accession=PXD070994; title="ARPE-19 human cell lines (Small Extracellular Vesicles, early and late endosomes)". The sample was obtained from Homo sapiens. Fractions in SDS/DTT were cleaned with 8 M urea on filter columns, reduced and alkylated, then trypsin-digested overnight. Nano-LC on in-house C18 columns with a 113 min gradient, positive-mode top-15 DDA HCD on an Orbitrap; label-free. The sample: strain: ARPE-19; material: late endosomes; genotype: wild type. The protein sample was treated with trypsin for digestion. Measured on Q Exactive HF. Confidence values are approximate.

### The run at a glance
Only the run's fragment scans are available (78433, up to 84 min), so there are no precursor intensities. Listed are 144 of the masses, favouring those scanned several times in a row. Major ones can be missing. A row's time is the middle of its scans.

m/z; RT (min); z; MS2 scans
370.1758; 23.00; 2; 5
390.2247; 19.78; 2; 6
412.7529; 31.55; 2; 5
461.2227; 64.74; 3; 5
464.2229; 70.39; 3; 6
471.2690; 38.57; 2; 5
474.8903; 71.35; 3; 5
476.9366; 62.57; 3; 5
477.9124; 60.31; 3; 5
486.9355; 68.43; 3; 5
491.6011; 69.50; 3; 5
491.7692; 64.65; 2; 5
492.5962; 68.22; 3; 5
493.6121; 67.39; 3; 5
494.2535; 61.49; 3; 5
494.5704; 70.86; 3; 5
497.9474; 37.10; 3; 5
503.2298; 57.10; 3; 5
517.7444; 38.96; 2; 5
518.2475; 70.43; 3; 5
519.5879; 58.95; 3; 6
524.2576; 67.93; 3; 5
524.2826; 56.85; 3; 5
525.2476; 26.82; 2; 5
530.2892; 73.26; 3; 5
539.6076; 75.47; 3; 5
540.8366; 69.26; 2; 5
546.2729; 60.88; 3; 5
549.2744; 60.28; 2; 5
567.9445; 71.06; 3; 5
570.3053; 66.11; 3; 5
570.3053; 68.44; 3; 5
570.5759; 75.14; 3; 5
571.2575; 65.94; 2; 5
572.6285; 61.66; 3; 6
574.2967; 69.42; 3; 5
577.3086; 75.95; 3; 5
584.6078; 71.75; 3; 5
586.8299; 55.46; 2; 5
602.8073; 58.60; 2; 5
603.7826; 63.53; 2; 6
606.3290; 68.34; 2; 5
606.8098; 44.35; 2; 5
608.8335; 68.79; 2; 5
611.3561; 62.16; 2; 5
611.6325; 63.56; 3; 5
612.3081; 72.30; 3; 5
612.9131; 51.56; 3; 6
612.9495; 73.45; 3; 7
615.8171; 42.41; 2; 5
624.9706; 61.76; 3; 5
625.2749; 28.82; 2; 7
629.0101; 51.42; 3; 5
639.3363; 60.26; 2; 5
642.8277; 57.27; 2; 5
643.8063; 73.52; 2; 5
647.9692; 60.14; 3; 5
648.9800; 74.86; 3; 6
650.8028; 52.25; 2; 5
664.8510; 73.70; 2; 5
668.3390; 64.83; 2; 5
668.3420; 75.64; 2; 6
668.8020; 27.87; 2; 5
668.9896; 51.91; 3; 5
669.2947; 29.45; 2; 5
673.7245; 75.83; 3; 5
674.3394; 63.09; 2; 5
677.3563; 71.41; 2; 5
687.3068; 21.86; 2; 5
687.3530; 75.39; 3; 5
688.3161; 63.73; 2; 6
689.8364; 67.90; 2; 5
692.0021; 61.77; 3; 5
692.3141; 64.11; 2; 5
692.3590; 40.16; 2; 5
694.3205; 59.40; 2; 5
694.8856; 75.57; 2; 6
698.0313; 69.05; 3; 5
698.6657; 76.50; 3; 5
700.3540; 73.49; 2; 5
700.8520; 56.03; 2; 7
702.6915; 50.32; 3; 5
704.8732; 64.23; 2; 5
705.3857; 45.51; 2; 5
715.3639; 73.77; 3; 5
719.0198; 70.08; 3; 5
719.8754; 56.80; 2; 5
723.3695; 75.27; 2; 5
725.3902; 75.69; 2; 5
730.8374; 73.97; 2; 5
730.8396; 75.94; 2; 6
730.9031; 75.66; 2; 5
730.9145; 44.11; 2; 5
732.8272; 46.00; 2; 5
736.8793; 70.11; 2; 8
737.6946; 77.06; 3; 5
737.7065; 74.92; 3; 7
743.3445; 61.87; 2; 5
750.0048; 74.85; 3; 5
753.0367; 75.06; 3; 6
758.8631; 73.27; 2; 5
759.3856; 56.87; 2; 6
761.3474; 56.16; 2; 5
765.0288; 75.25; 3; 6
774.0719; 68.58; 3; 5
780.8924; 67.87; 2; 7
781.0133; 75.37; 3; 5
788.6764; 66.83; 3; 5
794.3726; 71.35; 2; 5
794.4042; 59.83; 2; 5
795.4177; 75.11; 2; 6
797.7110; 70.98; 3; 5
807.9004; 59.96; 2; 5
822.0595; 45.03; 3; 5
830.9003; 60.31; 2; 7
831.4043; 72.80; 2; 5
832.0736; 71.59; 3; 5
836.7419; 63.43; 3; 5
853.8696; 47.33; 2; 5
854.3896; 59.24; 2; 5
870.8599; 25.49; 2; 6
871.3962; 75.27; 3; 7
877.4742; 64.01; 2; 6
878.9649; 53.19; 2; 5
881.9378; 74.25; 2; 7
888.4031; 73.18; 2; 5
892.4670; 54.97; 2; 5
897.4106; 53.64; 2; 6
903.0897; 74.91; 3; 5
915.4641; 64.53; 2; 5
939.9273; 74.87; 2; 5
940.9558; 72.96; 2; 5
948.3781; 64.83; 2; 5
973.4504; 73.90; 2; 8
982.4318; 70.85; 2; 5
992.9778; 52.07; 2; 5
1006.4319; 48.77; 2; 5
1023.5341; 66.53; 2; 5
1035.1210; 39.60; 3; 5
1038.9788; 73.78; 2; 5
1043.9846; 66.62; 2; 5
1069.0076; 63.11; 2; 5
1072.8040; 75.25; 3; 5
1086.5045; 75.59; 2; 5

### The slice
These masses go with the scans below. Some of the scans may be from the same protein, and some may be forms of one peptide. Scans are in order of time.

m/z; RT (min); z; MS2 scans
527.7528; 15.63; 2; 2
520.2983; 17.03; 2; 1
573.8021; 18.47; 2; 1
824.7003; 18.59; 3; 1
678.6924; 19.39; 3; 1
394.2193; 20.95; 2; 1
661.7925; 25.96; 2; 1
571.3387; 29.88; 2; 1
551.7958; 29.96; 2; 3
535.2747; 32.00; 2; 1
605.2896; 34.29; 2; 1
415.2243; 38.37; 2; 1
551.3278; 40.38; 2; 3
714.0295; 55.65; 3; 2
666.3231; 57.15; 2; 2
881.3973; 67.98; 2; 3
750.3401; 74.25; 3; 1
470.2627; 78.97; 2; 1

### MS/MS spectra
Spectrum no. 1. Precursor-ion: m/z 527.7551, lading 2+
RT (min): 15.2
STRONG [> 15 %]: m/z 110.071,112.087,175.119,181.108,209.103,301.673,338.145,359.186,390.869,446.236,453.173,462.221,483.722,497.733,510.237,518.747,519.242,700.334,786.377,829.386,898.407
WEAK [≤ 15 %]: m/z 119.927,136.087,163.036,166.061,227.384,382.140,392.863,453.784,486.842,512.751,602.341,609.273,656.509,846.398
Rank 1: AHEDRPSSR
Conf.: high
Protein: Kin of IRRE-like protein 1 (KIRREL1, Q96J84)
Fragment annotation:
110.071  imm(H)
112.087  imm(R-NH3)
175.119  y_1
181.108  a_2
209.103  b_2
301.673  y_5²⁺
338.145  b_3
359.186  y_6²⁺
446.236  y_4
453.173  b_4
483.722  y_8-NH3²⁺
518.747  parent-H2O²⁺
519.242  parent-NH3²⁺
602.341  y_5
609.273  b_5
700.334  y_6-NH3
829.386  y_7-NH3
846.398  y_7

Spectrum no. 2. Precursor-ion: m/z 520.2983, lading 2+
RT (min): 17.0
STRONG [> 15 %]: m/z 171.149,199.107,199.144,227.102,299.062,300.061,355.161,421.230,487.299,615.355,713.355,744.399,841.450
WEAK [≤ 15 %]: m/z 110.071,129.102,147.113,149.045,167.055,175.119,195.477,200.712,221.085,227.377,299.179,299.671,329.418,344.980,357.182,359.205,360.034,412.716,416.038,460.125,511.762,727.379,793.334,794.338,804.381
Rank 1: VVPEQPSRK
Conf.: high
Protein: Trans-Golgi network integral membrane protein 2 (TGOLN2, O43493)
Fragment annotation:
129.102  y_1-H2O
147.113  y_1
171.149  a_2
199.107  internal-PE-CO
199.144  b_2
227.102  internal-PE
299.179  y_5-H2O²⁺
299.671  y_5-NH3²⁺
355.161  internal-PEQ
412.716  y_7-NH3²⁺
421.230  y_7²⁺
487.299  y_4
615.355  y_5
727.379  y_6-NH3
744.399  y_6
841.450  y_7

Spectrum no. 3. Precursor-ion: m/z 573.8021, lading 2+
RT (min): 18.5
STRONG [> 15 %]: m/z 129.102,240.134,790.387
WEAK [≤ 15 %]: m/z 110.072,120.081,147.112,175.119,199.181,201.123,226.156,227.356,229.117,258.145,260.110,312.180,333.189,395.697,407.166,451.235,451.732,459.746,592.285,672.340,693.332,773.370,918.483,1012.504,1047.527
Rank 1: VEKPTMQASR
Conf.: high
Protein: Ras-related protein Rab-31 (RAB31, Q13636)
Fragment annotation:
175.119  y_1
201.123  a_2
226.156  internal-KP
229.117  b_2
240.134  internal-EK-H2O
258.145  internal-EK
333.189  y_3
395.697  y_7²⁺
451.235  y_8-NH3²⁺
459.746  y_8²⁺
592.285  y_5
693.332  y_6
773.370  y_7-NH3
790.387  y_7
918.483  y_8
1047.527  y_9

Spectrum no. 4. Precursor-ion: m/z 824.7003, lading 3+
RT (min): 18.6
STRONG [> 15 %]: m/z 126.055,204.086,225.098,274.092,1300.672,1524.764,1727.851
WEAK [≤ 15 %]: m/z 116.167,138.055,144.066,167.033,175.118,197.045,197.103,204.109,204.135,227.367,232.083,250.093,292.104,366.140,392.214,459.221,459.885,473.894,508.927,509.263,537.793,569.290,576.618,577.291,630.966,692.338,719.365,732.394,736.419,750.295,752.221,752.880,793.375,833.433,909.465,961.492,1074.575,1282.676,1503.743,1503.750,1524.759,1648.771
Rank 1: SHPELQTPKDSTGK with O-linked sugar of composition HexNAc1Hex1NeuAc2 (+947.323 Da) (unlocalised)
Conf.: fairly high
Protein: Trans-Golgi network integral membrane protein 2 (TGOLN2, O43493)
Fragment annotation:
138.055  HexNAc fragment
144.066  HexNAc fragment
197.103  a_2
204.086  HexNAc
204.135  y_2
225.098  b_2
274.092  NeuAc-H2O
292.104  NeuAc
366.140  HexHexNAc
392.214  y_4
508.927  Y0³⁺
509.263  Y0³⁺ 13C
537.793  y_10²⁺
569.290  internal-PELQT
576.618  Y1³⁺
692.338  b_6
719.365  y_13²⁺
732.394  y_7
793.375  b_7
833.433  y_8
961.492  y_9
1074.575  y_10
1282.676  y_12-H2O
1300.672  y_12
1524.764  Y0
1727.851  Y1

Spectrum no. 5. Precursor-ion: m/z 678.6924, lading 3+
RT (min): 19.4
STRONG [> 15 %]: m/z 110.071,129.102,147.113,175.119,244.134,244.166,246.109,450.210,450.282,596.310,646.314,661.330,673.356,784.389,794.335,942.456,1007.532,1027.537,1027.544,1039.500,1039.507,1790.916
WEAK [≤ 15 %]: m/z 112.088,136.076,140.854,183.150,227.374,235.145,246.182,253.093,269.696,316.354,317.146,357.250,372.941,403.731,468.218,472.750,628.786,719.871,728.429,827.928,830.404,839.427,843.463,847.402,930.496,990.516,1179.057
Rank 1: KDHSKPISNPSDNKELPK
Conf.: high
Protein: Trans-Golgi network integral membrane protein 2 (TGOLN2, O43493)
Fragment annotation:
110.071  imm(H)
129.102  y_1-H2O
147.113  y_1
244.166  y_2
357.250  y_3
403.731  b_7²⁺
450.210  b_4-H2O
468.218  b_4
596.310  b_5
719.871  y_13²⁺
728.429  y_6
830.404  b_15-H2O²⁺
839.427  b_15²⁺
843.463  y_7
930.496  y_8
990.516  b_9-NH3
1007.532  b_9
1027.544  y_9
1790.916  b_16

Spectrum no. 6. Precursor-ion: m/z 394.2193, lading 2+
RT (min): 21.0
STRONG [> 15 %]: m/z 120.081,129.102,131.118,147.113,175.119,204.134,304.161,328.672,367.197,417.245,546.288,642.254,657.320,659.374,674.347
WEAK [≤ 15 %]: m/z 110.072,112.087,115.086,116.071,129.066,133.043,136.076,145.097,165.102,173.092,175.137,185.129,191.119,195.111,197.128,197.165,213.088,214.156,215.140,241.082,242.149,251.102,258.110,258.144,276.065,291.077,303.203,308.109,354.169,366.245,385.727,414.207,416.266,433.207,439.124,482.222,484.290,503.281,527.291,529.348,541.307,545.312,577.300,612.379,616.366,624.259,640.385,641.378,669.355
Rank 1: AGIELER
Conf.: fairly high
Protein: Vesicle-associated membrane protein 5 (VAMP5, O95183) (or a close relative)
Fragment annotation:
112.087  imm(R-NH3)
129.066  b_2
175.119  y_1
214.156  a_3
242.149  b_3
304.161  y_2
417.245  y_3
546.288  y_4
659.374  y_5

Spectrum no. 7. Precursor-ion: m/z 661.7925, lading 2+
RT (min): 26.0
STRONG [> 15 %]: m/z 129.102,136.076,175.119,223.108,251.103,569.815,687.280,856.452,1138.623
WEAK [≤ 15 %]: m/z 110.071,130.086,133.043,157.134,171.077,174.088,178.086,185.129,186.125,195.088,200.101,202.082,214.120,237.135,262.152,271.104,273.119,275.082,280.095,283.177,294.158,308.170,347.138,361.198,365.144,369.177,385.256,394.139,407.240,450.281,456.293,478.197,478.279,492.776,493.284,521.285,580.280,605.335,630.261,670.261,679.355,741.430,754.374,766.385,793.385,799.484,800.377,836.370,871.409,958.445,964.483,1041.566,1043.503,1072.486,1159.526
Rank 1: YSNSALGHVNC[+57.0215]T
Conf.: high
Protein: Reticulon-4 (RTN4, Q9NQC3)
Fragment annotation:
110.071  imm(H)
133.043  imm(C(cam))
136.076  imm(Y)
223.108  a_2
251.103  b_2
273.119  internal-NSA
280.095  y_2
294.158  internal-GHV
308.170  internal-LGH
347.138  b_3-H2O
365.144  b_3
394.139  y_3
407.240  internal-LGHV
630.261  y_5
670.261  y_6-NH3
687.280  y_6
800.377  y_7
871.409  y_8
958.445  y_9
1043.503  b_10
1072.486  y_10
1159.526  y_11

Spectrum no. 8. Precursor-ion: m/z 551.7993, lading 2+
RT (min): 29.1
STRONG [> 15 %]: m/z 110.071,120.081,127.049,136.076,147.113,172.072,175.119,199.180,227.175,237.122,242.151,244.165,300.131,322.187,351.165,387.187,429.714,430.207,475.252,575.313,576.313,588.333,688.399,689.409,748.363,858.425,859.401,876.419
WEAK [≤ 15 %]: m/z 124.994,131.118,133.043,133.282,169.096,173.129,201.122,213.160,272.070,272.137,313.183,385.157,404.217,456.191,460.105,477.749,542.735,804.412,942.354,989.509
Rank 1: ILQC[+57.0215]IAQEK
Conf.: high
Protein: Solute carrier family 12 member 8 (SLC12A8, A0AV02)
Fragment annotation:
133.043  imm(C(cam))
147.113  y_1
199.180  a_2
227.175  b_2
242.151  internal-LQ
387.187  y_3-NH3
404.217  y_3
429.714  y_7-H2O²⁺
430.207  y_7-NH3²⁺
475.252  y_4
588.333  y_5
748.363  y_6
858.425  y_7-H2O
859.401  y_7-NH3
876.419  y_7
989.509  y_8

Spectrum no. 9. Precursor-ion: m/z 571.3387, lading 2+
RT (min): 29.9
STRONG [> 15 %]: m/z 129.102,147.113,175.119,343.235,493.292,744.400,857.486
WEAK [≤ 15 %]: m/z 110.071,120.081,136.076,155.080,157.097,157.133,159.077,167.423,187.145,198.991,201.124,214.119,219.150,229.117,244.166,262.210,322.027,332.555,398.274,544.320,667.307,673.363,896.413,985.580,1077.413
Rank 1: GVKLAELQQR
Conf.: high
Protein: Vesicle-associated membrane protein 5 (VAMP5, O95183)
Fragment annotation:
129.102  a_2
157.097  b_2
175.119  y_1
398.274  b_4
493.292  y_8²⁺
544.320  y_4
673.363  y_5
744.400  y_6
857.486  y_7
985.580  y_8

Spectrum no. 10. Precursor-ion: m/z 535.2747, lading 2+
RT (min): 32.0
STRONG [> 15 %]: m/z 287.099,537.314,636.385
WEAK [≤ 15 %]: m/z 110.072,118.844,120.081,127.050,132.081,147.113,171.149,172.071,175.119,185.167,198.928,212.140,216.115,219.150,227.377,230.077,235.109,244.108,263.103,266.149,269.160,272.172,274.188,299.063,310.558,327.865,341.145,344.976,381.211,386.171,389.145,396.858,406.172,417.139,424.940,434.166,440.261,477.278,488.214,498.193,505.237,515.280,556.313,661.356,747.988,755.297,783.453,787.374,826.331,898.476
Rank 1: GNDFVPPAPR
Conf.: high
Protein: Reticulon-4 (RTN4, Q9NQC3)
Fragment annotation:
120.081  imm(F)
172.071  b_2
175.119  y_1
230.077  internal-ND
235.109  internal-DF-CO
263.103  internal-DF
266.149  internal-PPA
269.160  y_5²⁺
272.172  y_2
287.099  b_3
406.172  a_4
417.139  b_4-NH3
434.166  b_4
440.261  y_4
537.314  y_5
636.385  y_6
783.453  y_7
898.476  y_8

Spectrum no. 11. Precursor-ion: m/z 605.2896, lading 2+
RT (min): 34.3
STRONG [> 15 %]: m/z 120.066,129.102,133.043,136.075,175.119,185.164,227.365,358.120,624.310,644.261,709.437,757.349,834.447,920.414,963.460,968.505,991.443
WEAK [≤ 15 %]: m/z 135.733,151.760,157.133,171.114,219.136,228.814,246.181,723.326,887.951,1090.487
Rank 1: NDREELYAVT
Conf.: high
Protein: Post-GPI attachment to proteins factor 6 (PGAP6, Q9HCN3)
Fragment annotation:
120.066  y_1
136.075  imm(Y)
171.114  internal-AV
219.136  y_2
644.261  b_5
757.349  b_6
920.414  b_7
963.460  a_8
991.443  b_8

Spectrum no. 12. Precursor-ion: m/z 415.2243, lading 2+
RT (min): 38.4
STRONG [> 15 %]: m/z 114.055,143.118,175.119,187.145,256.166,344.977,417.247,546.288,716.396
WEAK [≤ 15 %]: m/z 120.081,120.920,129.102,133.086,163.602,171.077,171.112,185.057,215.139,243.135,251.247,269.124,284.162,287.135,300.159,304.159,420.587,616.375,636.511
Relative to scan 6, this peptide measures about 42.01 Da heavier. The peaks in common include scan 6's y_1, y_2, y_3 and y_4. Shifted by that mass: that scan's b_2 to 171.077, b_3 to 284.162.
Rank 1: [+42.0106]-AGIELER
Conf.: high
Protein: Vesicle-associated membrane protein 5 (VAMP5, O95183) (or a close relative)
Fragment annotation:
114.055  b_1
143.118  internal-GI-CO
171.077  b_2
171.112  internal-GI
175.119  y_1
215.139  internal-IE-CO
243.135  internal-IE
256.166  a_3
284.162  b_3
287.135  y_2-NH3
304.159  y_2
417.247  y_3
546.288  y_4
716.396  y_6

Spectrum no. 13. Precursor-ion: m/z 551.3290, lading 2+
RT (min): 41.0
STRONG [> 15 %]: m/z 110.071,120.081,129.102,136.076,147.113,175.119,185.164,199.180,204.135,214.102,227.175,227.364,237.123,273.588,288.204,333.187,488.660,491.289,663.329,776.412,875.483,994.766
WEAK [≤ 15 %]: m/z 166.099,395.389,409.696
Rank 1: LIVIGDSTVGK
Conf.: high
Protein: Ras-related protein Rab-39A (RAB39A, Q14964) (or a close relative)
Fragment annotation:
129.102  y_1-H2O
147.113  y_1
199.180  a_2
204.135  y_2
227.175  b_2
491.289  y_5
663.329  y_7
776.412  y_8
875.483  y_9

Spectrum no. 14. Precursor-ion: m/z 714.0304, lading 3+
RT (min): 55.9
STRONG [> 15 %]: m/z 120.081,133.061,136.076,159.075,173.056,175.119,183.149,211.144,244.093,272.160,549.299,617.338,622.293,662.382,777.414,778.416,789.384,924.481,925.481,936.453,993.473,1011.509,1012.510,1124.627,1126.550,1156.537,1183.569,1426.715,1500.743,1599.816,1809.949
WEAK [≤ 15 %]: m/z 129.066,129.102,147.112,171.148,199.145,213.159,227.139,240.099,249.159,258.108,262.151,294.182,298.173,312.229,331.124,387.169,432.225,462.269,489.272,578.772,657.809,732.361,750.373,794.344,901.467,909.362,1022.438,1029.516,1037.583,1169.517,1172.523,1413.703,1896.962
Rank 1: DQSPLVSSSDSPPRPQPAFK
Conf.: high
Protein: Reticulon-4 (RTN4, Q9NQC3)
Fragment annotation:
120.081  imm(F)
129.102  y_1-H2O
147.112  y_1
244.093  b_2
294.182  y_2
298.173  internal-SPL
331.124  b_3
462.269  y_4
1037.583  y_9
1124.627  y_10
1413.703  y_13
1500.743  y_14
1599.816  y_15
1809.949  y_17
1896.962  y_18

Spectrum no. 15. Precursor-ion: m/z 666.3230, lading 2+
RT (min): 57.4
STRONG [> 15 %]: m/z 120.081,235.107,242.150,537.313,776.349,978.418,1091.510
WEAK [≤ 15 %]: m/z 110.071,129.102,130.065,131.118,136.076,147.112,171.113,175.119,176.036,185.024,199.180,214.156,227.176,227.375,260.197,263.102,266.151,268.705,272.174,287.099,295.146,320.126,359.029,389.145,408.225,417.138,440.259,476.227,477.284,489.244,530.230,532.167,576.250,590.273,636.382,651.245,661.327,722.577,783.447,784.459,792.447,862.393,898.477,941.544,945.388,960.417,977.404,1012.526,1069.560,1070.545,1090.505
Relative to scan 10, the neutral mass is about 262.10 Da heavier. Shared peaks include scan 10's y_1, y_2, y_4, y_5, y_6, y_7 and y_8.
Rank 1: DFGNDFVPPAPR
Conf.: high
Protein: Reticulon-4 (RTN4, Q9NQC3)
Fragment annotation:
120.081  imm(F)
175.119  y_1
235.107  a_2
263.102  b_2
266.151  internal-PPA
272.174  y_2
287.099  internal-GND
320.126  b_3
417.138  b_4-NH3
440.259  y_4
532.167  b_5-NH3
537.313  y_5
636.382  y_6
783.447  y_7
898.477  y_8
1012.526  y_9
1069.560  y_10

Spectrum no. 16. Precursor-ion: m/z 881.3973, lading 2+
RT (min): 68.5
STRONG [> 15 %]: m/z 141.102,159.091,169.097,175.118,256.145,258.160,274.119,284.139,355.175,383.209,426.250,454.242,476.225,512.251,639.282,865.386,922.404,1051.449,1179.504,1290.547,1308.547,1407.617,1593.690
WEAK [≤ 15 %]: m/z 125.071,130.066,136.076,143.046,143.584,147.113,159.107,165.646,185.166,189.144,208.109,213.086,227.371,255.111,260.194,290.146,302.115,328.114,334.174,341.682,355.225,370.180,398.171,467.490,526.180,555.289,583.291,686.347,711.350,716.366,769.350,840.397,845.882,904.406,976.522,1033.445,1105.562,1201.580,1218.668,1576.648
Rank 1: APWVEQEGPEYWDR
Conf.: high
Protein: HLA class I histocompatibility antigen, C alpha chain (HLA-C, P10321)
Fragment annotation:
136.076  imm(Y)
141.102  a_2
159.091  imm(W)
169.097  b_2
175.118  y_1
256.145  internal-PW-CO
274.119  internal-WD-CO
284.139  internal-PW
290.146  y_2
302.115  internal-WD
355.175  b_3
383.209  internal-PWV
426.250  a_4
454.242  b_4
476.225  y_3
512.251  internal-PWVE
555.289  a_5
583.291  b_5
639.282  y_4
711.350  b_6
769.350  internal-PWVEQE
840.397  b_7
845.882  y_13²⁺
865.386  y_6
904.406  y_7-H2O
922.404  y_7
1033.445  y_8-H2O
1051.449  y_8
1179.504  y_9
1290.547  y_10-H2O
1308.547  y_10
1407.617  y_11
1576.648  y_12-NH3
1593.690  y_12

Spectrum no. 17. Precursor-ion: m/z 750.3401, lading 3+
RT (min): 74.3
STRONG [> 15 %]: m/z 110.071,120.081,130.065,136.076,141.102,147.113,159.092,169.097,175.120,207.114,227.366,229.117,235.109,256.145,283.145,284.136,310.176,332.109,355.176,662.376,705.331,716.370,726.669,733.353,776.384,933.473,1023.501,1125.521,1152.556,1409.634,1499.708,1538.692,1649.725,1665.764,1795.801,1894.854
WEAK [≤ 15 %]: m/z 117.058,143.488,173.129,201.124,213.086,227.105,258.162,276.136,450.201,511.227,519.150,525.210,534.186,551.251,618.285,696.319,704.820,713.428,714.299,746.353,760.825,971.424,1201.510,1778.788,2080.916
Rank 1: not identified

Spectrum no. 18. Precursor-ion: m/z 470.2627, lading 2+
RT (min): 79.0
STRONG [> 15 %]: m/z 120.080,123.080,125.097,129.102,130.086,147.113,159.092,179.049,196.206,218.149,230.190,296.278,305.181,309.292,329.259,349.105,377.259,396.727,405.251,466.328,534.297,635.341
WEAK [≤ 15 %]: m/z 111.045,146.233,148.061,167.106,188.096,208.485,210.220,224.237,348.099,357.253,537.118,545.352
Rank 1: KYIETSAK
Conf.: high
Protein: Ras-related protein Rab-39A (RAB39A, Q14964)
Fragment annotation:
129.102  y_1-H2O
130.086  y_1-NH3
147.113  y_1
218.149  y_2
305.181  y_3
377.259  a_3
405.251  b_3
534.297  b_4
635.341  b_5

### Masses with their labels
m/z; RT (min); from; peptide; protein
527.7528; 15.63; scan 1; AHEDRPSSR; KIRREL1
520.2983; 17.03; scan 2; VVPEQPSRK; TGOLN2
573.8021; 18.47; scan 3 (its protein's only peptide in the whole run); VEKPTMQASR; RAB31 (rests on one peptide)
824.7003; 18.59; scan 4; SHPELQTPKDSTGK and O-linked sugar of composition HexNAc1Hex1NeuAc2 (+947.323 Da), position not fixed by the fragments; TGOLN2
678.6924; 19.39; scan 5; KDHSKPISNPSDNKELPK; TGOLN2
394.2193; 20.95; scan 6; AGIELER; VAMP5 (or a close relative)
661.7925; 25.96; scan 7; YSNSALGHVNC[+57.0215]T; RTN4
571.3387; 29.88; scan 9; GVKLAELQQR; VAMP5
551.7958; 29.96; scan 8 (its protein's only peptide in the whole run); ILQC[+57.0215]IAQEK; SLC12A8 (rests on one peptide)
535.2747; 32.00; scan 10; GNDFVPPAPR; RTN4
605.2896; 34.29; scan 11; NDREELYAVT; PGAP6
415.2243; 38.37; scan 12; [+42.0106]-AGIELER; VAMP5 (or a close relative)
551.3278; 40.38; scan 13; LIVIGDSTVGK; RAB39A (or a close relative)
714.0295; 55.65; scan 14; DQSPLVSSSDSPPRPQPAFK; RTN4
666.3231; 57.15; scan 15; DFGNDFVPPAPR; RTN4
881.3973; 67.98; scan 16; APWVEQEGPEYWDR; HLA-C
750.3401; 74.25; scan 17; unknown; -
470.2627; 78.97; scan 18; KYIETSAK; RAB39A

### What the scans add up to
- Scans 2, 4 and 5: 3 peptides of Trans-Golgi network integral membrane protein 2 (TGOLN2, O43493). These scans cover residues 126-139 and 252-277 of its 437 residues.
- Scans 6, 9 and 12: 2 peptides of Vesicle-associated membrane protein 5 (VAMP5, O95183). These scans cover residues 2-8 and 31-40 of its 116 residues. 1 of the peptides could also come from a close relative.
- Scans 7, 10, 14 and 15: 4 peptides of Reticulon-4 (RTN4, Q9NQC3). These scans cover residues 5-24, 80-91 and 1091-1102 of its 1192 residues.
- Scans 13 and 18: 2 peptides of Ras-related protein Rab-39A (RAB39A, Q14964). These scans cover residues 11-21 and 152-159 of its 217 residues. 1 of the peptides could also come from a close relative.